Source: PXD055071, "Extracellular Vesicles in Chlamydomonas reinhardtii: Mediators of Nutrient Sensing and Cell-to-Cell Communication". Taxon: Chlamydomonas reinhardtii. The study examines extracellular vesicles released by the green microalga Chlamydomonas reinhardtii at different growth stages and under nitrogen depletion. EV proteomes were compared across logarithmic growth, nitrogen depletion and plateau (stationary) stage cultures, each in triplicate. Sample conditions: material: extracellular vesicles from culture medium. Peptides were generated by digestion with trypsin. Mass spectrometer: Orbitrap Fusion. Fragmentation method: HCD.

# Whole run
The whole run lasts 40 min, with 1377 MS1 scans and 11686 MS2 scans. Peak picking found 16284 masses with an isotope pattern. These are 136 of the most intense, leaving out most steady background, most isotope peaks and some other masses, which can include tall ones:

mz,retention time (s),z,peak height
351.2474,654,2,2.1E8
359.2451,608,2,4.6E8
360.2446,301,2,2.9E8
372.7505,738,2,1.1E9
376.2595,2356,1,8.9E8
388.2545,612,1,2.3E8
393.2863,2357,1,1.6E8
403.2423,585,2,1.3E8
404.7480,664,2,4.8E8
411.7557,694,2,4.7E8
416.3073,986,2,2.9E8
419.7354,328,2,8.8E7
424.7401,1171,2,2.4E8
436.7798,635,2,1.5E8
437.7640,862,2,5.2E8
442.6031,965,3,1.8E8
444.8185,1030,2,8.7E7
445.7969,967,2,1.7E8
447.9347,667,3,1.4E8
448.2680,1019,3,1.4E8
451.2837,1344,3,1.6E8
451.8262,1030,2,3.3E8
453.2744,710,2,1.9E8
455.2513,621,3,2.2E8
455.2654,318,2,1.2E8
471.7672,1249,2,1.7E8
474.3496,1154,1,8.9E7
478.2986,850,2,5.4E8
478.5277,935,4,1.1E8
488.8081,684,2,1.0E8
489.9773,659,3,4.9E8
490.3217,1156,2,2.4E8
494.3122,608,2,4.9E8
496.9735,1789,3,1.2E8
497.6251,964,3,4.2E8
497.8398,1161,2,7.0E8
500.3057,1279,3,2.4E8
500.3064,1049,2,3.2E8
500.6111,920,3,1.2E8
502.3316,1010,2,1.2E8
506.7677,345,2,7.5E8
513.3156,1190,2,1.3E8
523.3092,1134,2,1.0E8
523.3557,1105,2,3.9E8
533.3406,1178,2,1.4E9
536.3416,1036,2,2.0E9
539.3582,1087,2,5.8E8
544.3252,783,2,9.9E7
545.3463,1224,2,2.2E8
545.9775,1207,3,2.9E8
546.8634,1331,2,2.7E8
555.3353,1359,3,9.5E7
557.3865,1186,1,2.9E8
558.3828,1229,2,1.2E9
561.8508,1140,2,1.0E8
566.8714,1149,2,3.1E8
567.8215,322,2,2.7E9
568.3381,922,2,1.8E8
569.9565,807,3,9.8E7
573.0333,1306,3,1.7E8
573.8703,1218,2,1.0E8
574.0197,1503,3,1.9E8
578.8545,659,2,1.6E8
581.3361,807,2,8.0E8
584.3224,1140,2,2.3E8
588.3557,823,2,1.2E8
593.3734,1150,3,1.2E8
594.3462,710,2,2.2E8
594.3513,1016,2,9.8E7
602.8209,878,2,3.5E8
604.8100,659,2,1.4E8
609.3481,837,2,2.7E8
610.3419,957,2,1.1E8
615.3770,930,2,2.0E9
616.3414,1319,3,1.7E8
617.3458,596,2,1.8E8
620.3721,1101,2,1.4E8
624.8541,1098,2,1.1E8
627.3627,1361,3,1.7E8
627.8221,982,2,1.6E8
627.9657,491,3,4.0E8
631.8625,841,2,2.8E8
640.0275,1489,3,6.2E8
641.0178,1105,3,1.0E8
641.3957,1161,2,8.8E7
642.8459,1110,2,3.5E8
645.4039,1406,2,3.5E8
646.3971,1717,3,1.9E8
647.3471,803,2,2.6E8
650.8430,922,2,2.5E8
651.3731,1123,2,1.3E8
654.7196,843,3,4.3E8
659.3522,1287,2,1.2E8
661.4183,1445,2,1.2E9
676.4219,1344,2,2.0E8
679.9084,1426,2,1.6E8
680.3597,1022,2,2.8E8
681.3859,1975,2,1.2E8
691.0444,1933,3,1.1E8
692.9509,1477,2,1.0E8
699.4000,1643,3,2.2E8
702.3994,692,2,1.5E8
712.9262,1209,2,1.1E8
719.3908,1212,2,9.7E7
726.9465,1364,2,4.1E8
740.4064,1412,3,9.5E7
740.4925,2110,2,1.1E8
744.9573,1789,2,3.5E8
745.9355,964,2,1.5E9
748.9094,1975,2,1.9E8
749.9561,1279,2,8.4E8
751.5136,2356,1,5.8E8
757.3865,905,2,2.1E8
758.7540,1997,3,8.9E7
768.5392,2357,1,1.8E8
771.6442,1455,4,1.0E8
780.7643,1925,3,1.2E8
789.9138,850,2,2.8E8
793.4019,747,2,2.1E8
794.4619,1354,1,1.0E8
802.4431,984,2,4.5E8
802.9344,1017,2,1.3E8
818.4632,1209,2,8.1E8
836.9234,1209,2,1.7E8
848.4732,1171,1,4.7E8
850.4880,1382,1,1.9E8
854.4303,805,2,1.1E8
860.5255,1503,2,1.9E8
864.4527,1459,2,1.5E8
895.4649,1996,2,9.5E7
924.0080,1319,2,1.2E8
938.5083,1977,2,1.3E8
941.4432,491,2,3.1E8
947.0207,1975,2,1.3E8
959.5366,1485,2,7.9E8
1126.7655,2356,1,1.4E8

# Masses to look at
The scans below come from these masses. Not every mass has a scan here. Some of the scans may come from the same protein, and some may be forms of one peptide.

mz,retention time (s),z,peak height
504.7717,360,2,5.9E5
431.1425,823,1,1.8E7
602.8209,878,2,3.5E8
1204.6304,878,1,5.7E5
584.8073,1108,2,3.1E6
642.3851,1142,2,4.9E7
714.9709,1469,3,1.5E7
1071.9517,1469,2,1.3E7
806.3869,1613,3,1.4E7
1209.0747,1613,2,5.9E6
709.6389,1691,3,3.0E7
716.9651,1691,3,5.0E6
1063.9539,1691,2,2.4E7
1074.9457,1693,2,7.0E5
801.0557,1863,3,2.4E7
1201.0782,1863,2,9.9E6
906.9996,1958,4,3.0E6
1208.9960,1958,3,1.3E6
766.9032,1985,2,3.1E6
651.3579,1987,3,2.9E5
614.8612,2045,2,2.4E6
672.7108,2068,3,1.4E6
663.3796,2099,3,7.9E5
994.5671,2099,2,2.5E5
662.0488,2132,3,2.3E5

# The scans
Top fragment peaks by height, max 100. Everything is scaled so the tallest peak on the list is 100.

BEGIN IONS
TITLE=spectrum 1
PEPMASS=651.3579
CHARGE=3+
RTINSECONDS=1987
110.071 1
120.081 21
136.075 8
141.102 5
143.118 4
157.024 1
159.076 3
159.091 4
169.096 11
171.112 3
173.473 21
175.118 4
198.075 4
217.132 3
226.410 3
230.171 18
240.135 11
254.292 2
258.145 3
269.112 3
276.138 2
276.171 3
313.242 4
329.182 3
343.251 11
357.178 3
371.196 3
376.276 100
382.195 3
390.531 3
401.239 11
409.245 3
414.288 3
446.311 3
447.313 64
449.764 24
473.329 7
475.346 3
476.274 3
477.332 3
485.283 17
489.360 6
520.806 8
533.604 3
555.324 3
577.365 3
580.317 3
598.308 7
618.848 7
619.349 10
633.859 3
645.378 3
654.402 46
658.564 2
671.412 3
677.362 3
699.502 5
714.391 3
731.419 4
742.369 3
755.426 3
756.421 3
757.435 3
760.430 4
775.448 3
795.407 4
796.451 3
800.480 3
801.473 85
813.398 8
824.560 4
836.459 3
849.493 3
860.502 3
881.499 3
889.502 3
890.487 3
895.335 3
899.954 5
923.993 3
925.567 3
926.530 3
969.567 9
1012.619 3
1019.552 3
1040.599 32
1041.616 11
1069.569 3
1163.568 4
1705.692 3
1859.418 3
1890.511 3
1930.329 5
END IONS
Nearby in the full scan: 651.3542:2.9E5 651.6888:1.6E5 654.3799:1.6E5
Best hit: [TMT6plex]-LPVDFPAAVASGC[Trioxidation]AK[TMT6plex] (prob. 90%)
Peak labels:
376.276 → y1
447.313 → y2
598.308 → y3
813.398 → y6
343.251 → b1
654.402 → b4
801.473 → b5
969.567 → b7
1040.599 → b8
141.102 → internal-PA-CO
143.118 → internal-AV-CO
159.076 → internal-AS
169.096 → internal-PA
171.112 → internal-AV
240.135 → internal-PAA
258.145 → internal-VAS
329.182 → internal-AVAS
120.081 → immonium F
230.171 → tag ion

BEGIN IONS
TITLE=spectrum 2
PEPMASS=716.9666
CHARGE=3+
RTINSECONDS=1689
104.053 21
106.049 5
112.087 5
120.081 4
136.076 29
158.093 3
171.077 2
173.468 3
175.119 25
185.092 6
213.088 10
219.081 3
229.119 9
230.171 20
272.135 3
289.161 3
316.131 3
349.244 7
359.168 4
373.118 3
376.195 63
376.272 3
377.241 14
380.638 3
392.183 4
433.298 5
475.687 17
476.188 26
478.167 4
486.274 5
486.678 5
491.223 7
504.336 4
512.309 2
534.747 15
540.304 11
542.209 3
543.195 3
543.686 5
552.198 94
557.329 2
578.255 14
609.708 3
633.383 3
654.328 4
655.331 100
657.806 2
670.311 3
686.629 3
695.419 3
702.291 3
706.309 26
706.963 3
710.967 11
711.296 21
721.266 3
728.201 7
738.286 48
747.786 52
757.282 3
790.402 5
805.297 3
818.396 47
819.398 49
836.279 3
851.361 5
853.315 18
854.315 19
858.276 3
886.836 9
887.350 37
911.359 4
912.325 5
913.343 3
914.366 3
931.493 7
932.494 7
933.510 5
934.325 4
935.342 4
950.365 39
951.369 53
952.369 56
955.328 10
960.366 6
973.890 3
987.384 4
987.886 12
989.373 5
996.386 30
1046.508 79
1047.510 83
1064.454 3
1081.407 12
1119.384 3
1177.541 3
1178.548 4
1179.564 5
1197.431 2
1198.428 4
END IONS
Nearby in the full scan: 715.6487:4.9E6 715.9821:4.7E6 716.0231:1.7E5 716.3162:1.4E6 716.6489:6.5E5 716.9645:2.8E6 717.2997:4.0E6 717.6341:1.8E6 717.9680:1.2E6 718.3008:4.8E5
Best hit: [TMT6plex]-FYDYLDMPDC[Carbamidomethyl]SDSNR and a sodium ion in place of a proton (+21.982 Da), position not fixed by the fragments (prob. 90%)
Peak labels:
175.119 → y1
289.161 → y2
376.195 → y3
491.223 → y4
578.255 → y5
738.286 → y6
486.678 → y8²⁺
552.198 → y9²⁺
609.708 → y10²⁺
747.786 → y12²⁺
805.297 → y13²⁺
886.836 → y14²⁺
377.241 → b1
540.304 → b2
655.331 → b3
818.396 → b4
1046.508 → b6
1177.541 → b7
158.093 → y1-NH3
272.135 → y2-NH3
359.168 → y3-NH3
721.266 → y6-NH3
858.276 → y7-NH3
955.328 → y8-NH3
478.167 → y8-NH3²⁺
543.195 → y9-H2O²⁺
543.686 → y9-NH3²⁺
349.244 → a1
512.309 → a2
790.402 → a4
710.967 → parent-H2O³⁺
711.296 → parent-NH3³⁺
229.119 → internal-LD
392.183 → internal-DYL
104.053 → immonium M
112.087 → immonium R-NH3
120.081 → immonium F
136.076 → immonium Y
230.171 → tag ion
1047.510 → b6+i
1178.548 → b7+i

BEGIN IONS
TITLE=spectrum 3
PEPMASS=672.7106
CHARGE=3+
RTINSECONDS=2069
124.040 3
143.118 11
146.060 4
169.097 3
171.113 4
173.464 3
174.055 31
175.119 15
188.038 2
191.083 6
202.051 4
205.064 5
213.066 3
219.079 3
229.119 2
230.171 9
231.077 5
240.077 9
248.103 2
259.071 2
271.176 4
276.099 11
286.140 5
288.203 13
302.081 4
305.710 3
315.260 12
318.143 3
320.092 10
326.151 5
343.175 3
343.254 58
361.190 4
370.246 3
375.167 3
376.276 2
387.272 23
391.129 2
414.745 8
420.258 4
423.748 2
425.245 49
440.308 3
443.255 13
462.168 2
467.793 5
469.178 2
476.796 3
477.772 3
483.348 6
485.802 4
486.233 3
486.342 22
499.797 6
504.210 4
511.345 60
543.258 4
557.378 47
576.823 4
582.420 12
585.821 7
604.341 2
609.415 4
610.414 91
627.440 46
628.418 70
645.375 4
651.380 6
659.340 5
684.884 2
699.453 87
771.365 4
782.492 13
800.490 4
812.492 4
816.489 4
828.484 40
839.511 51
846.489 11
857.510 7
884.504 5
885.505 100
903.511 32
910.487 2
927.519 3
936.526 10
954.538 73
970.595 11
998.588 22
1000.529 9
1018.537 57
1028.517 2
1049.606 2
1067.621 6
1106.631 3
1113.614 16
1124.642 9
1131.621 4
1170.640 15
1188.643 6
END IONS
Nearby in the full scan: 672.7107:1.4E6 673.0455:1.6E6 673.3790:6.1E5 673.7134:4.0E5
Best hit: [TMT6plex]-IPAVW[Dioxidation]GIDGM[Oxidation]AAAVVLR (prob. 90%)
Peak labels:
175.119 → y1
288.203 → y2
387.272 → y3
486.342 → y4
557.378 → y5
628.418 → y6
699.453 → y7
846.489 → y8
423.748 → y8²⁺
903.511 → y9
1018.537 → y10
1131.621 → y11
1188.643 → y12
343.254 → b1
440.308 → b2
511.345 → b3
610.414 → b4
828.484 → b5
885.505 → b6
998.588 → b7
1113.614 → b8
1170.640 → b9
271.176 → y2-NH3
370.246 → y3-NH3
782.492 → y8-CH4SO
839.511 → y9-CH4SO
954.538 → y10-CH4SO
1000.529 → y10-H2O
1067.621 → y11-CH4SO
1124.642 → y12-CH4SO
585.821 → y12-H2O²⁺
315.260 → a1
483.348 → a3
582.420 → a4
800.490 → a5
857.510 → a6
970.595 → a7
651.380 → parent-CH4SO³⁺
143.118 → internal-AV-CO
169.097 → internal-PA
171.113 → internal-AV
205.064 → internal-GM[Oxidation]
219.079 → internal-M[Oxidation]A
229.119 → internal-ID
248.103 → internal-W[Dioxidation]G-CO
276.099 → internal-W[Dioxidation]G
286.140 → internal-GID
318.143 → internal-VW[Dioxidation]
320.092 → internal-DGM[Oxidation]
375.167 → internal-VW[Dioxidation]G
391.129 → internal-DGM[Oxidation]A
486.233 → internal-PAVW[Dioxidation]
504.210 → internal-W[Dioxidation]GID
543.258 → internal-PAVW[Dioxidation]G
230.171 → tag ion

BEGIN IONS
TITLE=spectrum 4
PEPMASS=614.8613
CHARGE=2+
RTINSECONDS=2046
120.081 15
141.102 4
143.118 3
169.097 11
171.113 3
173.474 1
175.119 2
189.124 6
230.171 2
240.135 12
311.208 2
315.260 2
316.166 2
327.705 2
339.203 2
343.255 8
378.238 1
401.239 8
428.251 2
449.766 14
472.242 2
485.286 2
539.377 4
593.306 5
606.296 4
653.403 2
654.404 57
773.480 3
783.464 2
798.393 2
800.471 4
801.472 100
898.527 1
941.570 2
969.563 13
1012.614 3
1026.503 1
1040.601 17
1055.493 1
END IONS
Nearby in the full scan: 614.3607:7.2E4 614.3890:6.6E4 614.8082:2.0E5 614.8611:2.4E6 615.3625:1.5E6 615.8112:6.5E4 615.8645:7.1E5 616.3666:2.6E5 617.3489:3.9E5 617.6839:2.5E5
Compared with scan 1, the neutral mass is about 723.34 Da lighter. Recurring here: scan 1's b1, b4, b5, b7 and b8.
Best hit: [TMT6plex]-LPVDFPAAVA (prob. 99%)
Peak labels:
189.124 → y2
428.251 → y5
343.255 → b1
539.377 → b3
654.404 → b4
801.472 → b5
898.527 → b6
969.563 → b7
1040.601 → b8
171.113 → y2-H2O
783.464 → b5-H2O
315.260 → a1
773.480 → a5
941.570 → a7
141.102 → internal-PA-CO
169.097 → internal-PA
240.135 → internal-PAA
316.166 → internal-FPA
339.203 → internal-PAAV
120.081 → immonium F
230.171 → tag ion

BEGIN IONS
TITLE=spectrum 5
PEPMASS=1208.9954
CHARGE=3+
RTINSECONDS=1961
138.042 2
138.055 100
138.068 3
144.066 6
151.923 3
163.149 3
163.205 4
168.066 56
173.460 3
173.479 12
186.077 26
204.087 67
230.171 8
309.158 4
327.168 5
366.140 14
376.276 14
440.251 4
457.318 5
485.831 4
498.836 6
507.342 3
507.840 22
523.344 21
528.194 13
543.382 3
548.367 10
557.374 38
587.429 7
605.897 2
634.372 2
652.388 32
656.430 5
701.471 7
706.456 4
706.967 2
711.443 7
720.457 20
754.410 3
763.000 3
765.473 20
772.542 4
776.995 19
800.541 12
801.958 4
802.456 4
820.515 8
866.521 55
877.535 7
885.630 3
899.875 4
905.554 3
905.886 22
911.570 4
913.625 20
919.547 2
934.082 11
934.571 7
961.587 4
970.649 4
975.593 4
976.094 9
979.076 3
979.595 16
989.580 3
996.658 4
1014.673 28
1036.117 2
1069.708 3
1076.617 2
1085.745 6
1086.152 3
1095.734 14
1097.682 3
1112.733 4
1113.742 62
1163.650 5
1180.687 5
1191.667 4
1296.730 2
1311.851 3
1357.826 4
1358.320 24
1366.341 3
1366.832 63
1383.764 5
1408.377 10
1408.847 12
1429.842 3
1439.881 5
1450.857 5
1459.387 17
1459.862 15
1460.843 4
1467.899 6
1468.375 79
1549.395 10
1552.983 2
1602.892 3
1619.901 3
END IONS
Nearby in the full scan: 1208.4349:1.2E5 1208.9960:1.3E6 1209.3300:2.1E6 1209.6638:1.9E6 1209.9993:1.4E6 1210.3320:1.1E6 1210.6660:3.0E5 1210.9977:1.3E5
Best hit: [TMT6plex]-K[TMT6plex]NVITVPTQISN[Glycan:HexNAc2Hex3]ITIEFK[TMT6plex] (prob. 90%)
Peak labels:
376.276 → y1
523.344 → y2
652.388 → y3
765.473 → y4
866.521 → y5
979.595 → y6
1180.687 → y8
587.429 → b1
701.471 → b2
800.541 → b3
913.625 → b4
457.318 → b4²⁺
1014.673 → b5
507.840 → b5²⁺
1113.742 → b6
557.374 → b6²⁺
605.897 → b7²⁺
1311.851 → b8
656.430 → b8²⁺
720.457 → b9²⁺
1552.983 → b10
776.995 → b10²⁺
820.515 → b11²⁺
877.535 → b12²⁺
934.082 → b13²⁺
634.372 → y3-H2O
961.587 → y6-H2O
1076.617 → y7-NH3
1163.650 → y8-NH3
1602.892 → y12-NH3
801.958 → y12-NH3²⁺
996.658 → b5-H2O
498.836 → b5-H2O²⁺
1095.734 → b6-H2O
548.367 → b6-H2O²⁺
711.443 → b9-H2O²⁺
975.593 → b14-H2O²⁺
976.094 → b14-NH3²⁺
772.542 → a3
885.630 → a4
1085.745 → a6
138.055 → HexNAc fragment oxonium
144.066 → HexNAc fragment oxonium
168.066 → HexNAc-2H2O oxonium
186.077 → HexNAc-H2O oxonium
204.087 → HexNAc oxonium
366.140 → HexHexNAc oxonium
528.194 → Hex2HexNAc oxonium
1366.832 → Y0²⁺
1468.375 → Y1²⁺
309.158 → internal-PTQ-H2O
327.168 → internal-PTQ
440.251 → internal-PTQI
230.171 → tag ion
802.456 → y12-NH3²⁺+i

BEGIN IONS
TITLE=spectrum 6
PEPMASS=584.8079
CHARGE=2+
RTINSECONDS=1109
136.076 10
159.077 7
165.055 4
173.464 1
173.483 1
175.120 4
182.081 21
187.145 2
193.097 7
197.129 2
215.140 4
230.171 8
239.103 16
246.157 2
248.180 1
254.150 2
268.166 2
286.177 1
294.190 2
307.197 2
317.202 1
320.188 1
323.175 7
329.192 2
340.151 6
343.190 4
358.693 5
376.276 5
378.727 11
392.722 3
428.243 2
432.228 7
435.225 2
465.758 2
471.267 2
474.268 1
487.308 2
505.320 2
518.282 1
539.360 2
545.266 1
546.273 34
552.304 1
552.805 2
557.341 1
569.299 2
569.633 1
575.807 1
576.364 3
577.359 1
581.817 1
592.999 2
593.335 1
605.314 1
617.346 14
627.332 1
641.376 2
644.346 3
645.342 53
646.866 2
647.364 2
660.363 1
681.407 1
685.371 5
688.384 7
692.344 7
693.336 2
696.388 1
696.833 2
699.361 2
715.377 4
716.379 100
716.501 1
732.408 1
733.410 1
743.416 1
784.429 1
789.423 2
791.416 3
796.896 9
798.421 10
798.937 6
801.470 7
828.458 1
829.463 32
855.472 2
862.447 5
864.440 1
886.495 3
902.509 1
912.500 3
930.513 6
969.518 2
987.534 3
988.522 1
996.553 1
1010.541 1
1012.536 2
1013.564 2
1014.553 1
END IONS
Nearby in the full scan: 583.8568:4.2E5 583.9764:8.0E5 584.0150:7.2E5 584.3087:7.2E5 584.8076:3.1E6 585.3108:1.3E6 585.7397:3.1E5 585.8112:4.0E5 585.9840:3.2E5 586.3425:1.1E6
Best hit: [TMT6plex]-SDNVALTGY (prob. 99%)
Peak labels:
182.081 → y1
239.103 → y2
340.151 → y3
317.202 → b1
432.228 → b2
546.273 → b3
645.342 → b4
716.379 → b5
829.463 → b6
930.513 → b7
987.534 → b8
435.225 → y4-H2O
627.332 → b4-H2O
912.500 → b7-H2O
969.518 → b8-H2O
518.282 → a3
617.346 → a4
688.384 → a5
801.470 → a6
575.807 → parent-H2O²⁺
159.077 → internal-TG
187.145 → internal-LT-CO
197.129 → internal-LT-H2O
215.140 → internal-LT
268.166 → internal-ALT-H2O
286.177 → internal-ALT
136.076 → immonium Y
230.171 → tag ion

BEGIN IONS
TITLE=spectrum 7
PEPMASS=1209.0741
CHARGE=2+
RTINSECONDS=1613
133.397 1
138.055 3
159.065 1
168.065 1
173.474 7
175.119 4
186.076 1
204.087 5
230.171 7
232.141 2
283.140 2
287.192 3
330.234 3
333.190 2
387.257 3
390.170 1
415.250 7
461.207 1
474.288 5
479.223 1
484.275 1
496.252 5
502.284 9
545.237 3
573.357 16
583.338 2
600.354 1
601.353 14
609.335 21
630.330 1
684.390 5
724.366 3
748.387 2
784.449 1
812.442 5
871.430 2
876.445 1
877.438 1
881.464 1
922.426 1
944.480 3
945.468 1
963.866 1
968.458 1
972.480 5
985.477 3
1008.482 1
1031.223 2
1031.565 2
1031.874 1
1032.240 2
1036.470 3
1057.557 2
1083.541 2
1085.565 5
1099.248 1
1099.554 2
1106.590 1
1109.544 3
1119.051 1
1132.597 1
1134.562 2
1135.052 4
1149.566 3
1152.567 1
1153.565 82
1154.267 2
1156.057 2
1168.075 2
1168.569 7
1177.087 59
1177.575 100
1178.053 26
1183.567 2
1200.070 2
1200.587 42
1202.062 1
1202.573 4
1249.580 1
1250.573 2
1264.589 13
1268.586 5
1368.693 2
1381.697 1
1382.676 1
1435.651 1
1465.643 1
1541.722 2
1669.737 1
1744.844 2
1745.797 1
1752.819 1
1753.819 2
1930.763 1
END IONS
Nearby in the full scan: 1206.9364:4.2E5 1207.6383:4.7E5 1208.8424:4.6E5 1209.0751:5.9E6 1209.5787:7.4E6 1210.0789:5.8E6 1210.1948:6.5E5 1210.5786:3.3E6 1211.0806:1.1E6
Best hit: [TMT6plex]-GQSVM[Oxidation]QC[Carbamidomethyl]IDPANFDIYTGR (prob. 99%)
Peak labels:
175.119 → y1
232.141 → y2
333.190 → y3
496.252 → y4
609.335 → y5
724.366 → y6
871.430 → y7
985.477 → y8
1153.565 → y10
1268.586 → y11
1541.722 → y13
287.192 → b1
415.250 → b2
502.284 → b3
601.353 → b4
748.387 → b5
876.445 → b6
1036.470 → b7
1149.566 → b8
1264.589 → b9
479.223 → y4-NH3
968.458 → y8-NH3
1250.573 → y11-H2O
484.275 → b3-H2O
583.338 → b4-H2O
684.390 → b5-CH4SO
972.480 → b7-CH4SO
1085.565 → b8-CH4SO
1200.587 → b9-CH4SO
387.257 → a2
474.288 → a3
573.357 → a4
1008.482 → a7
1200.070 → parent-H2O²⁺
283.140 → internal-PAN
545.237 → internal-PANFD
230.171 → tag ion

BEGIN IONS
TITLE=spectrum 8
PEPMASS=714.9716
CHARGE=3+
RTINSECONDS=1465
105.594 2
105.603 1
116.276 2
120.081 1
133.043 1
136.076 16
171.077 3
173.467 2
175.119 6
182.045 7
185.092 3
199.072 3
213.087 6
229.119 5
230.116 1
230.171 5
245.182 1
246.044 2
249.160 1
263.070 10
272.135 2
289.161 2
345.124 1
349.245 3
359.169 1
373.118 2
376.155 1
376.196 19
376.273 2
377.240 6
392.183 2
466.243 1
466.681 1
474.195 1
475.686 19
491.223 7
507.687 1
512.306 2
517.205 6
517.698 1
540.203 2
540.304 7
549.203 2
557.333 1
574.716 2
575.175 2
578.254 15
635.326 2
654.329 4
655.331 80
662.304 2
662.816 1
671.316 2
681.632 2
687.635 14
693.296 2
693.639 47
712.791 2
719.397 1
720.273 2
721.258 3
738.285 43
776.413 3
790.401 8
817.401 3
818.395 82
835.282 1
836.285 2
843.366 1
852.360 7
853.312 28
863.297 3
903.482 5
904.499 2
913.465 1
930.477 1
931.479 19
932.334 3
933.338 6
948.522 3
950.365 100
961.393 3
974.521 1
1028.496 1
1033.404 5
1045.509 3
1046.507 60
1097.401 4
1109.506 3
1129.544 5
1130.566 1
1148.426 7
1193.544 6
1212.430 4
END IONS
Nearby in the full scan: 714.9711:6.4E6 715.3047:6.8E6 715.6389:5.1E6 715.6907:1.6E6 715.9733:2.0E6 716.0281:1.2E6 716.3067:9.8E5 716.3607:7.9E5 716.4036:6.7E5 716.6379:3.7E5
Compared with scan 2, this peptide measures about 5.99 Da lighter. Shared peaks include that scan's b4, b6, y1, y2, y3, y4, y5 and y6. Shifted by that mass, divided by the ion's charge: that scan's y9²⁺ to 549.203.
Best hit: [TMT6plex]-FYDYLDM[Oxidation]PDC[Carbamidomethyl]SDSNR (prob. 99%)
Peak labels:
175.119 → y1
289.161 → y2
376.196 → y3
491.223 → y4
578.254 → y5
738.285 → y6
853.312 → y7
950.365 → y8
475.686 → y8²⁺
1097.401 → y9
549.203 → y9²⁺
1212.430 → y10
377.240 → b1
540.304 → b2
655.331 → b3
818.395 → b4
931.479 → b5
1046.507 → b6
1193.544 → b7
272.135 → y2-NH3
359.169 → y3-NH3
474.195 → y4-NH3
720.273 → y6-H2O
721.258 → y6-NH3
836.285 → y7-NH3
933.338 → y8-NH3
466.681 → y8-H2O²⁺
1033.404 → y9-CH4SO
517.205 → y9-CH4SO²⁺
540.203 → y9-H2O²⁺
1148.426 → y10-CH4SO
913.465 → b5-H2O
1028.496 → b6-H2O
1129.544 → b7-CH4SO
349.245 → a1
512.306 → a2
790.401 → a4
903.482 → a5
693.639 → parent-CH4SO³⁺
185.092 → internal-PD-CO
213.087 → internal-PD
229.119 → internal-LD
263.070 → internal-DM[Oxidation]
373.118 → internal-PDC[Carbamidomethyl]
376.155 → internal-LDM[Oxidation]
392.183 → internal-DYL
575.175 → internal-PDC[Carbamidomethyl]SD
120.081 → immonium F
133.043 → immonium C(cam)
136.076 → immonium Y
230.171 → tag ion

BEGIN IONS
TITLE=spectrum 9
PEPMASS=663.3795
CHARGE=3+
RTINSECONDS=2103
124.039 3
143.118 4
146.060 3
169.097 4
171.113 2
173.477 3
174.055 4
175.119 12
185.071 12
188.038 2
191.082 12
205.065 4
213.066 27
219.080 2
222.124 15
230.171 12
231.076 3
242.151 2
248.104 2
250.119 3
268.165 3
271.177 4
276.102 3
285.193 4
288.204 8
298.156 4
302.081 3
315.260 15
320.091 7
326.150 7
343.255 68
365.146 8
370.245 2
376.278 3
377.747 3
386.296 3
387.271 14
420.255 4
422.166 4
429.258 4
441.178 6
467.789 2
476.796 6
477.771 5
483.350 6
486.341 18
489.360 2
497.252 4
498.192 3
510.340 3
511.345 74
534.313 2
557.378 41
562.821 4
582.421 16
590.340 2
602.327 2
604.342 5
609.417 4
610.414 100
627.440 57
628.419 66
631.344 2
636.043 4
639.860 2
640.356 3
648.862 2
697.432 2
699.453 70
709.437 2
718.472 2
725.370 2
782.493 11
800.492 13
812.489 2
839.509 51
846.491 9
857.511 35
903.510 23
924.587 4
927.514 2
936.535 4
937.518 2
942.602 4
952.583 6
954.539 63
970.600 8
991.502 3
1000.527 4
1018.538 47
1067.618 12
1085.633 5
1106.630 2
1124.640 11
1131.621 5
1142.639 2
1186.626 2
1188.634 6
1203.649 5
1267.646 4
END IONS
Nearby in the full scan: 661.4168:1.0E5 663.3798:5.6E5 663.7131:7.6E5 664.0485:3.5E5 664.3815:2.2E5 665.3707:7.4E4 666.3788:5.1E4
Relative to scan 3, the neutral mass is about 27.99 Da lighter. Shared peaks include scan 3's y5, y6, y7, y8, y9, y10, y11 and y12. Shifted by that mass: that scan's b5 to 800.492, b6 to 857.511, b7 to 970.600, b9 to 1142.639.
Best hit: [TMT6plex]-IPAVW[Trp->Kynurenin]GIDGM[Oxidation]AAAVVLR (prob. 90%)
Peak labels:
175.119 → y1
288.204 → y2
387.271 → y3
486.341 → y4
557.378 → y5
628.419 → y6
699.453 → y7
846.491 → y8
903.510 → y9
1018.538 → y10
1131.621 → y11
1188.634 → y12
343.255 → b1
511.345 → b3
610.414 → b4
800.492 → b5
857.511 → b6
970.600 → b7
1142.639 → b9
271.177 → y2-NH3
370.245 → y3-NH3
782.493 → y8-CH4SO
839.509 → y9-CH4SO
954.539 → y10-CH4SO
1000.527 → y10-H2O
952.583 → b7-H2O
1067.618 → b8-H2O
1124.640 → b9-H2O
315.260 → a1
483.350 → a3
582.421 → a4
942.602 → a7
143.118 → internal-AV-CO
169.097 → internal-PA
171.113 → internal-AV
205.065 → internal-GM[Oxidation]
219.080 → internal-M[Oxidation]A
242.151 → internal-AAV
248.104 → internal-W[Trp->Kynurenin]G
268.165 → internal-PAV
276.102 → internal-GM[Oxidation]A
320.091 → internal-DGM[Oxidation]
230.171 → tag ion

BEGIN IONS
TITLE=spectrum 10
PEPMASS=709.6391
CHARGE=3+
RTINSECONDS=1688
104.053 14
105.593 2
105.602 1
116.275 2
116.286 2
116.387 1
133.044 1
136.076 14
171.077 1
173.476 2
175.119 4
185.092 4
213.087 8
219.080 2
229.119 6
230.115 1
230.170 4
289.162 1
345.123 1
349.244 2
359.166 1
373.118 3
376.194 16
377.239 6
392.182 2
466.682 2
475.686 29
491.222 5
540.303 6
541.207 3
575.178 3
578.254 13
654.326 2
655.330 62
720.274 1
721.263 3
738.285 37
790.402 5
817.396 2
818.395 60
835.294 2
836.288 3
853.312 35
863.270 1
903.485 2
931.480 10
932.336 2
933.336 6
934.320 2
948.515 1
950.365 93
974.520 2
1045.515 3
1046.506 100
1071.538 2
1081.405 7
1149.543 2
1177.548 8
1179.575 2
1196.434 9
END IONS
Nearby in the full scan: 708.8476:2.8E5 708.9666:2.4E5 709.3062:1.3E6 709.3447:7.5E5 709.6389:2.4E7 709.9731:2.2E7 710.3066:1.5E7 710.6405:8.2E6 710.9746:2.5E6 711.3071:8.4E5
Compared with scan 8, the neutral mass is about 16.00 Da lighter. The peaks in common include that scan's y2, y3, y4, y5, y6, y7, y8 and y8²⁺. Moved by the same mass, divided by the ion's charge: scan 8's b7 to 1177.548, y9 to 1081.405, y9²⁺ to 541.207, y10 to 1196.434.
Best hit: [TMT6plex]-FYDYLDMPDC[Carbamidomethyl]SDSNR (prob. 99%)
Peak labels:
175.119 → y1
289.162 → y2
376.194 → y3
491.222 → y4
578.254 → y5
738.285 → y6
853.312 → y7
950.365 → y8
475.686 → y8²⁺
1081.405 → y9
541.207 → y9²⁺
1196.434 → y10
377.239 → b1
540.303 → b2
655.330 → b3
818.395 → b4
931.480 → b5
1046.506 → b6
1177.548 → b7
359.166 → y3-NH3
720.274 → y6-H2O
721.263 → y6-NH3
835.294 → y7-H2O
836.288 → y7-NH3
933.336 → y8-NH3
466.682 → y8-H2O²⁺
349.244 → a1
790.402 → a4
903.485 → a5
185.092 → internal-PD-CO
213.087 → internal-PD
229.119 → internal-LD
373.118 → internal-PDC[Carbamidomethyl]
392.182 → internal-DYL
575.178 → internal-PDC[Carbamidomethyl]SD
104.053 → immonium M
133.044 → immonium C(cam)
136.076 → immonium Y
230.170 → tag ion

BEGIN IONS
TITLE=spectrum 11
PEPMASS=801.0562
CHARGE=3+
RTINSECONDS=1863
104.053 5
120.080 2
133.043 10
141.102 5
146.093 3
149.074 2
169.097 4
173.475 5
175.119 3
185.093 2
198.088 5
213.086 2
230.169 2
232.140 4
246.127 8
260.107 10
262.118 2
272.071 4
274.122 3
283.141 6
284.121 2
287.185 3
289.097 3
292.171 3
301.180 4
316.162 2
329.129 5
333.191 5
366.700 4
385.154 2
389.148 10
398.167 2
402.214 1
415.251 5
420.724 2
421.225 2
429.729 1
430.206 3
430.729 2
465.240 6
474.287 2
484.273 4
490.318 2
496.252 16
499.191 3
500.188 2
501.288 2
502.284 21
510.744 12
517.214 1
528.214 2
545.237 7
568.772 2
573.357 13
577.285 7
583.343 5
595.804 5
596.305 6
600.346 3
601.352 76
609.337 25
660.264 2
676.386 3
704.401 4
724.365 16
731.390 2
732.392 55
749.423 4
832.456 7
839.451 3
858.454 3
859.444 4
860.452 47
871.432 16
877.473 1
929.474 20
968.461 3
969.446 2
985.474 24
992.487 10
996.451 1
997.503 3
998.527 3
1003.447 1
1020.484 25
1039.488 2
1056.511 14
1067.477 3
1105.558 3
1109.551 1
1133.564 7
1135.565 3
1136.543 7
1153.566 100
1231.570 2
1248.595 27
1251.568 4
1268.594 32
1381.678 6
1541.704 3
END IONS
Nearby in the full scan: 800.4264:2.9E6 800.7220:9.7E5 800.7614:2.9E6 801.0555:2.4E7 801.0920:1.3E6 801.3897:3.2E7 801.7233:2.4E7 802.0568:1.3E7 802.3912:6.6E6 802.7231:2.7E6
Compared with scan 7, this peptide measures about 15.99 Da lighter. Shared peaks include scan 7's y4, y5, y6, y7, y8, y10, y11 and y13. Shifted by that mass: that scan's b5 to 732.392, b6 to 860.452, b7 to 1020.484, b8 to 1133.564, b9 to 1248.595.
Best hit: [TMT6plex]-GQSVMQC[Carbamidomethyl]IDPANFDIYTGR (prob. 99%)
Peak labels:
175.119 → y1
232.140 → y2
333.191 → y3
496.252 → y4
609.337 → y5
724.365 → y6
871.432 → y7
985.474 → y8
1056.511 → y9
1153.566 → y10
577.285 → y10²⁺
1268.594 → y11
1381.678 → y12
1541.704 → y13
415.251 → b2
502.284 → b3
601.352 → b4
732.392 → b5
860.452 → b6
1020.484 → b7
1133.564 → b8
1248.595 → b9
316.162 → y3-NH3
1039.488 → y9-NH3
1135.565 → y10-H2O
1136.543 → y10-NH3
568.772 → y10-NH3²⁺
1251.568 → y11-NH3
484.273 → b3-H2O
583.343 → b4-H2O
1003.447 → b7-NH3
1231.570 → b9-NH3
474.287 → a3
573.357 → a4
704.401 → a5
832.456 → a6
992.487 → a7
141.102 → internal-PA-CO
169.097 → internal-PA
185.093 → internal-DP-CO
213.086 → internal-DP
246.127 → internal-C[Carbamidomethyl]I-CO
260.107 → internal-MQ
262.118 → internal-NF
274.122 → internal-C[Carbamidomethyl]I
283.141 → internal-PAN
289.097 → internal-QC[Carbamidomethyl]
389.148 → internal-C[Carbamidomethyl]ID
398.167 → internal-DPAN
430.206 → internal-PANF
545.237 → internal-PANFD
104.053 → immonium M
120.080 → immonium F
133.043 → immonium C(cam)
230.169 → tag ion

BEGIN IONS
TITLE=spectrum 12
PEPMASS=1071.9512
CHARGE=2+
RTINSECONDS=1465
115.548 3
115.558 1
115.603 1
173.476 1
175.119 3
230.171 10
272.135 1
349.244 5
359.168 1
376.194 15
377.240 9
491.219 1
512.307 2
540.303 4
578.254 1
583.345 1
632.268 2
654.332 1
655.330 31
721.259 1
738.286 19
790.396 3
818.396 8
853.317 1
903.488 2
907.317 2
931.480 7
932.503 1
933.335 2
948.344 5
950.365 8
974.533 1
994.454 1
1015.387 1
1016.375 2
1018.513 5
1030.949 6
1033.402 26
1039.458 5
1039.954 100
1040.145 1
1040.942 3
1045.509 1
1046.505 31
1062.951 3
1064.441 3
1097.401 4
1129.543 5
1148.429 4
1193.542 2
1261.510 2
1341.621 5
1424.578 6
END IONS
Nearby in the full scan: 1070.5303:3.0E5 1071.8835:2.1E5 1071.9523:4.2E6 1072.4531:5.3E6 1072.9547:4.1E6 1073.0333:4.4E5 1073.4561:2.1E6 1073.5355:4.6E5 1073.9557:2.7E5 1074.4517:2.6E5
Same neutral mass as scan 8, at another charge and at about the same time. The peaks in common include that scan's y1, y3, y4, y5, y6, y7, y8 and y9.
Best hit: [TMT6plex]-FYDYLDM[Oxidation]PDC[Carbamidomethyl]SDSNR (prob. 99%)
Peak labels:
175.119 → y1
376.194 → y3
491.219 → y4
578.254 → y5
738.286 → y6
853.317 → y7
950.365 → y8
1097.401 → y9
377.240 → b1
540.303 → b2
655.330 → b3
818.396 → b4
931.480 → b5
1046.505 → b6
1193.542 → b7
272.135 → y2-NH3
359.168 → y3-NH3
721.259 → y6-NH3
933.335 → y8-NH3
1033.402 → y9-CH4SO
1148.429 → y10-CH4SO
1261.510 → y11-CH4SO
1424.578 → y12-CH4SO
1129.543 → b7-CH4SO
1341.621 → b9-CH4SO
349.244 → a1
512.307 → a2
790.396 → a4
903.488 → a5
1018.513 → a6
1039.954 → parent-CH4SO²⁺
1062.951 → parent-H2O²⁺
230.171 → tag ion

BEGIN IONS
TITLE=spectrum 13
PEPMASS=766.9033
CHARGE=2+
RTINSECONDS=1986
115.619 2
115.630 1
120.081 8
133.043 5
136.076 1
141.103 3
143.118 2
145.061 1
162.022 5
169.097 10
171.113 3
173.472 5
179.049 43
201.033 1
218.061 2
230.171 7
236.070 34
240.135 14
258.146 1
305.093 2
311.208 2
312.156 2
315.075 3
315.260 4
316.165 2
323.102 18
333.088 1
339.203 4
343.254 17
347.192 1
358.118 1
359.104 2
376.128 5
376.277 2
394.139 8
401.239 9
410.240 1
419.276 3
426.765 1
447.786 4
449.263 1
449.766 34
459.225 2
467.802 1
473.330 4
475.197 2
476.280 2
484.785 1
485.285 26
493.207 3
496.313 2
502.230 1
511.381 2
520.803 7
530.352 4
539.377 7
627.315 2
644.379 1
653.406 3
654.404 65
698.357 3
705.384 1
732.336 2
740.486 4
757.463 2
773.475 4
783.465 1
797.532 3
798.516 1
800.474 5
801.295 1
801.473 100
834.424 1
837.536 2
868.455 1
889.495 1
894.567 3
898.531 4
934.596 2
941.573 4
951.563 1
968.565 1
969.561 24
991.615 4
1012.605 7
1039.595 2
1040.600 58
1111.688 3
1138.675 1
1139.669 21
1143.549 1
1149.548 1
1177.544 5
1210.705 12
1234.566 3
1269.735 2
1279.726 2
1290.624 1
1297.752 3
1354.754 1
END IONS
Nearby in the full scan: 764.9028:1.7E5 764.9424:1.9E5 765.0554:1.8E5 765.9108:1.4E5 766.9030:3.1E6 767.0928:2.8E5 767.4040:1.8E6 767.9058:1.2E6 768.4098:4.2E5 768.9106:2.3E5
Relative to scan 4, this peptide measures about 304.08 Da heavier. The peaks in common include scan 4's b1, b3, b4, b5, b6, b7 and b8. Shifted by that mass: scan 4's y2 to 493.207 (y5 here), y5 to 732.336 (y8 here).
Best hit: [TMT6plex]-LPVDFPAAVASGC[Carbamidomethyl] (prob. 99%)
Peak labels:
179.049 → y1
236.070 → y2
323.102 → y3
394.139 → y4
493.207 → y5
732.336 → y8
343.254 → b1
539.377 → b3
654.404 → b4
801.473 → b5
898.531 → b6
969.561 → b7
1040.600 → b8
1139.669 → b9
1210.705 → b10
1354.754 → b12
218.061 → y2-H2O
305.093 → y3-H2O
376.128 → y4-H2O
475.197 → y5-H2O
783.465 → b5-H2O
1279.726 → b11-H2O
315.260 → a1
511.381 → a3
773.475 → a5
941.573 → a7
1012.605 → a8
141.103 → internal-PA-CO
143.118 → internal-AV-CO
145.061 → internal-SG
169.097 → internal-PA
171.113 → internal-AV
240.135 → internal-PAA
258.146 → internal-VAS
312.156 → internal-PVD
316.165 → internal-FPA
339.203 → internal-PAAV
410.240 → internal-PAAVA
459.225 → internal-PVDF
627.315 → internal-PVDFPA
120.081 → immonium F
133.043 → immonium C(cam)
230.171 → tag ion

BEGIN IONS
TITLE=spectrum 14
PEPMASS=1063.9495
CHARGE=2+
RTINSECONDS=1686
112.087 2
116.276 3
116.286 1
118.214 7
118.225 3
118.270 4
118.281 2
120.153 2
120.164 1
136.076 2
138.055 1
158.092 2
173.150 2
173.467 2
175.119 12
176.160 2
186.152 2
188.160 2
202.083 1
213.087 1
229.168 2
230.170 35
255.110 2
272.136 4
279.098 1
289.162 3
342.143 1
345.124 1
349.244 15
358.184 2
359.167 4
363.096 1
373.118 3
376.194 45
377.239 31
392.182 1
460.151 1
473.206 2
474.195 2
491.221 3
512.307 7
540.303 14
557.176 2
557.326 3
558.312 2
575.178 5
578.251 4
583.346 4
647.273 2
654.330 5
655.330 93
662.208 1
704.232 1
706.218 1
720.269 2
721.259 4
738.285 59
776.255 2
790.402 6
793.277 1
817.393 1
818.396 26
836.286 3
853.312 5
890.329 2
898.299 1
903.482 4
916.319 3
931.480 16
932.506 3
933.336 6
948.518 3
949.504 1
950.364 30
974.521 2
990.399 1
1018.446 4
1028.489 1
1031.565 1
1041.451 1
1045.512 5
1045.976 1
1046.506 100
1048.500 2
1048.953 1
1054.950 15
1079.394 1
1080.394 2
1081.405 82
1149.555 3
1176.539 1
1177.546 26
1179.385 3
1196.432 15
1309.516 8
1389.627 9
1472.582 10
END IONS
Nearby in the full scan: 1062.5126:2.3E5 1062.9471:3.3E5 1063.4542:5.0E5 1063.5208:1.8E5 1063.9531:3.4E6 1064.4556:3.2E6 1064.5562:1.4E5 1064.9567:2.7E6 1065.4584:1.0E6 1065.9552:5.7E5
The same neutral mass as scan 10, in a different charge state and at about the same time. The peaks in common include scan 10's y3, y4, y5, y6, y7, y8, y9 and y10.
Best hit: [TMT6plex]-FYDYLDMPDC[Carbamidomethyl]SDSNR (prob. 90%)
Peak labels:
175.119 → y1
289.162 → y2
376.194 → y3
491.221 → y4
578.251 → y5
738.285 → y6
853.312 → y7
950.364 → y8
1081.405 → y9
1196.432 → y10
1309.516 → y11
1472.582 → y12
377.239 → b1
540.303 → b2
655.330 → b3
818.396 → b4
931.480 → b5
1046.506 → b6
1177.546 → b7
1389.627 → b9
158.092 → y1-NH3
272.136 → y2-NH3
358.184 → y3-H2O
359.167 → y3-NH3
474.195 → y4-NH3
720.269 → y6-H2O
721.259 → y6-NH3
836.286 → y7-NH3
933.336 → y8-NH3
1028.489 → b6-H2O
349.244 → a1
512.307 → a2
790.402 → a4
903.482 → a5
1149.555 → a7
1054.950 → parent-H2O²⁺
202.083 → internal-SN
213.087 → internal-PD
279.098 → internal-YD
363.096 → internal-DC[Carbamidomethyl]S
373.118 → internal-PDC[Carbamidomethyl]
392.182 → internal-DYL
460.151 → internal-PDC[Carbamidomethyl]S
575.178 → internal-PDC[Carbamidomethyl]SD
662.208 → internal-PDC[Carbamidomethyl]SDS
112.087 → immonium R-NH3
136.076 → immonium Y
230.170 → tag ion

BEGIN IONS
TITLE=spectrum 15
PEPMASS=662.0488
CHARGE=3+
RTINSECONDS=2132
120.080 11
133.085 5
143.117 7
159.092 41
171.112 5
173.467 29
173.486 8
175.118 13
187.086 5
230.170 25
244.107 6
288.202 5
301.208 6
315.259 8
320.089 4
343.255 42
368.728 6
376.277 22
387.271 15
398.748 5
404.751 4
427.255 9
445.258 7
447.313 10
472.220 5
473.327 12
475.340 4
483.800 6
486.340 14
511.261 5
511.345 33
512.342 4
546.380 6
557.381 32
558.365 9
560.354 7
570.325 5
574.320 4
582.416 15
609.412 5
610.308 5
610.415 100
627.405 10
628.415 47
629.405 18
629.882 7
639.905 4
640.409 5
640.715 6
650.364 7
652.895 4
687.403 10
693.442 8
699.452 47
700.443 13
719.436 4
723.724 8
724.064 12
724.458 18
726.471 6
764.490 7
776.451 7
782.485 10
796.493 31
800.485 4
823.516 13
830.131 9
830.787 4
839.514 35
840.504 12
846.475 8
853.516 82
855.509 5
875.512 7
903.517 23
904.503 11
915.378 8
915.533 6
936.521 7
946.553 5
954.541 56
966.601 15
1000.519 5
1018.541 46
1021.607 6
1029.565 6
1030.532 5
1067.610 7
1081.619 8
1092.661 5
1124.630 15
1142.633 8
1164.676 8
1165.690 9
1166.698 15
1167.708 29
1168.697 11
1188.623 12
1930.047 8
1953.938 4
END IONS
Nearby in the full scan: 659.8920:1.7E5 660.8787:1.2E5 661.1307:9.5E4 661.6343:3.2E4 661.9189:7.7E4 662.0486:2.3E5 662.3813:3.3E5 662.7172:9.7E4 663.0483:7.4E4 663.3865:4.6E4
Relative to scan 9, the neutral mass is about 3.99 Da lighter. Recurring here: that scan's y4, y5, y6, y7, y8, y9, y10 and y12. Shifted by that mass: scan 9's b5 to 796.493, b6 to 853.516, b7 to 966.601.
Best hit: [TMT6plex]-IPAVWGIDGM[Oxidation]AAAVVLR (prob. 99%)
Peak labels:
175.118 → y1
288.202 → y2
387.271 → y3
486.340 → y4
557.381 → y5
628.415 → y6
699.452 → y7
846.475 → y8
903.517 → y9
1018.541 → y10
1188.623 → y12
343.255 → b1
511.345 → b3
610.415 → b4
796.493 → b5
853.516 → b6
966.601 → b7
1081.619 → b8
782.485 → y8-CH4SO
839.514 → y9-CH4SO
954.541 → y10-CH4SO
1000.519 → y10-H2O
315.259 → a1
582.416 → a4
640.715 → parent-CH4SO³⁺
143.117 → internal-AV-CO
171.112 → internal-AV
244.107 → internal-WG
320.089 → internal-DGM[Oxidation]
472.220 → internal-WGID
159.092 → immonium W
230.170 → tag ion

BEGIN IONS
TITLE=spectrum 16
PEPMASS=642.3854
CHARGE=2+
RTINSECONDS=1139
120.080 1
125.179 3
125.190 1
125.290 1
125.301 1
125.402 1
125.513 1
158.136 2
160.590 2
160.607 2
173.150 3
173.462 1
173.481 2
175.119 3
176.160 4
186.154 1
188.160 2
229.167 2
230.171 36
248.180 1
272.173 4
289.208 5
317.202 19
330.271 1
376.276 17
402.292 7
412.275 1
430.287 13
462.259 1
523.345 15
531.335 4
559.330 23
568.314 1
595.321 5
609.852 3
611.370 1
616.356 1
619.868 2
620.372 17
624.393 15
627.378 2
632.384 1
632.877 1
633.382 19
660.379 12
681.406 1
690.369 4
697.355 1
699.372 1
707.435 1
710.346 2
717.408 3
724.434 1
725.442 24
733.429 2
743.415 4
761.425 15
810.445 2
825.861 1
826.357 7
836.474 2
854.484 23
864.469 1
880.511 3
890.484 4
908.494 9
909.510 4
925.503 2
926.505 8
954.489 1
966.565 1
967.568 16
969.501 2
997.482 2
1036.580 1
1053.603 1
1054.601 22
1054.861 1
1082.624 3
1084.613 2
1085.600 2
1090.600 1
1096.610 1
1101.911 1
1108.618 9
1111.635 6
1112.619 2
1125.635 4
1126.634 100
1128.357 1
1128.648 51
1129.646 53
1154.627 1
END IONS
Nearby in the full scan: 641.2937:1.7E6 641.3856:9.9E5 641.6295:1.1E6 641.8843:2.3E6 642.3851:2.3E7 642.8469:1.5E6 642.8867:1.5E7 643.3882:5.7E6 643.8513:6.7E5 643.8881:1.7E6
Best hit: [TMT6plex]-SIETTFK[TMT6plex] (prob. 99%)
Peak labels:
376.276 → y1
523.345 → y2
624.393 → y3
725.442 → y4
854.484 → y5
967.568 → y6
317.202 → b1
430.287 → b2
559.330 → b3
660.379 → b4
761.425 → b5
908.494 → b6
707.435 → y4-H2O
836.474 → y5-H2O
412.275 → b2-H2O
743.415 → b5-H2O
890.484 → b6-H2O
289.208 → a1
402.292 → a2
531.335 → a3
632.384 → a4
733.429 → a5
633.382 → parent-H2O²⁺
120.080 → immonium F
230.171 → tag ion

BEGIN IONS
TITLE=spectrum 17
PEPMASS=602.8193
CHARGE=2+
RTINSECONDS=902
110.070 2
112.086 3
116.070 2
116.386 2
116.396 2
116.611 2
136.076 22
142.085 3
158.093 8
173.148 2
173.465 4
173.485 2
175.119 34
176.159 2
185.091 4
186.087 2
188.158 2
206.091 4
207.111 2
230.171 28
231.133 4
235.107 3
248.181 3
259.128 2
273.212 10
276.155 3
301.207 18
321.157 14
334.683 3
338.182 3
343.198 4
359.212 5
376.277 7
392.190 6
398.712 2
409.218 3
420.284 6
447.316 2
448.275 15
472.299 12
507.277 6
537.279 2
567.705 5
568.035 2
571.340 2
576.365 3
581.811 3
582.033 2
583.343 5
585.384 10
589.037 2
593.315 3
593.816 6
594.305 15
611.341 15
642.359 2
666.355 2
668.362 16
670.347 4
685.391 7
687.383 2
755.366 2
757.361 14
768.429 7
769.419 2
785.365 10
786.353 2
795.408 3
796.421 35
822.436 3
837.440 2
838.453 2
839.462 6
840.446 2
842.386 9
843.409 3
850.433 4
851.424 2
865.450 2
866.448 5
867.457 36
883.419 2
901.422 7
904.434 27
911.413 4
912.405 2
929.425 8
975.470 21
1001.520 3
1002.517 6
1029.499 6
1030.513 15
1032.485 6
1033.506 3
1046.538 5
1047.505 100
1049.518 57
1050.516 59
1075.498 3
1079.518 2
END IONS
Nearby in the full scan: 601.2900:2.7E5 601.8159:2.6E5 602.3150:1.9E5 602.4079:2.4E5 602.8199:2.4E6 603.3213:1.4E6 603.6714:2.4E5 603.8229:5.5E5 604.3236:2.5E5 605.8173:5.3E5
Best hit: [TMT6plex]-AFYGQAYR (prob. 99%)
Peak labels:
175.119 → y1
338.182 → y2
409.218 → y3
537.279 → y4
594.305 → y5
757.361 → y6
904.434 → y7
301.207 → b1
448.275 → b2
611.341 → b3
668.362 → b4
796.421 → b5
867.457 → b6
1030.513 → b7
158.093 → y1-NH3
321.157 → y2-NH3
392.190 → y3-NH3
850.433 → b6-NH3
273.212 → a1
420.284 → a2
583.343 → a3
768.429 → a5
839.462 → a6
593.816 → parent-H2O²⁺
112.086 → immonium R-NH3
136.076 → immonium Y
230.171 → tag ion

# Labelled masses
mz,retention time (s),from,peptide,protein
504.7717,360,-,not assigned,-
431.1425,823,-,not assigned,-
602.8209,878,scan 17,[TMT6plex]-AFYGQAYR,Uncharacterized protein (A0A2K3DJ22)
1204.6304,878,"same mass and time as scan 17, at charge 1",[TMT6plex]-AFYGQAYR,Uncharacterized protein (A0A2K3DJ22)
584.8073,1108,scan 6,[TMT6plex]-SDNVALTGY,Uncharacterized protein (A0A2K3DJ22)
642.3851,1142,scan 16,[TMT6plex]-SIETTFK[TMT6plex],Uncharacterized protein (A0A2K3DJ22)
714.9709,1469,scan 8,[TMT6plex]-FYDYLDM[Oxidation]PDC[Carbamidomethyl]SDSNR,Uncharacterized protein (A0A2K3DJ22)
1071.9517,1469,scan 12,[TMT6plex]-FYDYLDM[Oxidation]PDC[Carbamidomethyl]SDSNR,Uncharacterized protein (A0A2K3DJ22)
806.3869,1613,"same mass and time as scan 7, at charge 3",[TMT6plex]-GQSVM[Oxidation]QC[Carbamidomethyl]IDPANFDIYTGR,Uncharacterized protein (A0A2K3DJ22)
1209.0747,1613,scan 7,[TMT6plex]-GQSVM[Oxidation]QC[Carbamidomethyl]IDPANFDIYTGR,Uncharacterized protein (A0A2K3DJ22)
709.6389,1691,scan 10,[TMT6plex]-FYDYLDMPDC[Carbamidomethyl]SDSNR,Uncharacterized protein (A0A2K3DJ22)
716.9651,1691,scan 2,[TMT6plex]-FYDYLDMPDC[Carbamidomethyl]SDSNR + a sodium ion in place of a proton (+21.982 Da) (site open),Uncharacterized protein (A0A2K3DJ22)
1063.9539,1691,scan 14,[TMT6plex]-FYDYLDMPDC[Carbamidomethyl]SDSNR,Uncharacterized protein (A0A2K3DJ22)
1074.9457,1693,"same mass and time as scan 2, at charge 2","[TMT6plex]-FYDYLDMPDC[Carbamidomethyl]SDSNR plus a sodium ion in place of a proton (+21.982 Da), site not determined",Uncharacterized protein (A0A2K3DJ22)
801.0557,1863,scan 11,[TMT6plex]-GQSVMQC[Carbamidomethyl]IDPANFDIYTGR,Uncharacterized protein (A0A2K3DJ22)
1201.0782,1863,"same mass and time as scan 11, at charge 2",[TMT6plex]-GQSVMQC[Carbamidomethyl]IDPANFDIYTGR,Uncharacterized protein (A0A2K3DJ22)
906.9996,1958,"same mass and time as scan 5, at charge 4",[TMT6plex]-K[TMT6plex]NVITVPTQISN[Glycan:HexNAc2Hex3]ITIEFK[TMT6plex],Uncharacterized protein (A0A2K3DJ22)
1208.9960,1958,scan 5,[TMT6plex]-K[TMT6plex]NVITVPTQISN[Glycan:HexNAc2Hex3]ITIEFK[TMT6plex],Uncharacterized protein (A0A2K3DJ22)
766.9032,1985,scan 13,[TMT6plex]-LPVDFPAAVASGC[Carbamidomethyl],Uncharacterized protein (A0A2K3DJ22)
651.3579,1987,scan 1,[TMT6plex]-LPVDFPAAVASGC[Trioxidation]AK[TMT6plex],Uncharacterized protein (A0A2K3DJ22)
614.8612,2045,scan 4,[TMT6plex]-LPVDFPAAVA,Uncharacterized protein (A0A2K3DJ22)
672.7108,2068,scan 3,[TMT6plex]-IPAVW[Dioxidation]GIDGM[Oxidation]AAAVVLR,Uncharacterized protein (A0A2K3DJ22)
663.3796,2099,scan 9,[TMT6plex]-IPAVW[Trp->Kynurenin]GIDGM[Oxidation]AAAVVLR,Uncharacterized protein (A0A2K3DJ22)
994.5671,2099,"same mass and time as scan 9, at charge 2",[TMT6plex]-IPAVW[Trp->Kynurenin]GIDGM[Oxidation]AAAVVLR,Uncharacterized protein (A0A2K3DJ22)
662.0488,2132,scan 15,[TMT6plex]-IPAVWGIDGM[Oxidation]AAAVVLR,Uncharacterized protein (A0A2K3DJ22)

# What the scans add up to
- Scans 1, 2, 3, 4, 5, 6, 7, 8, 9, 10, 11, 12, 13, 14, 15, 16 and 17: 10 peptides of Uncharacterized protein (CHLRE_07g321400v5, A0A2K3DJ22). These scans cover residues 1241-1259, 1452-1459, 1490-1496, 1518-1552, 1605-1613, 1621-1635 and 1703-1717 of its 1914 residues.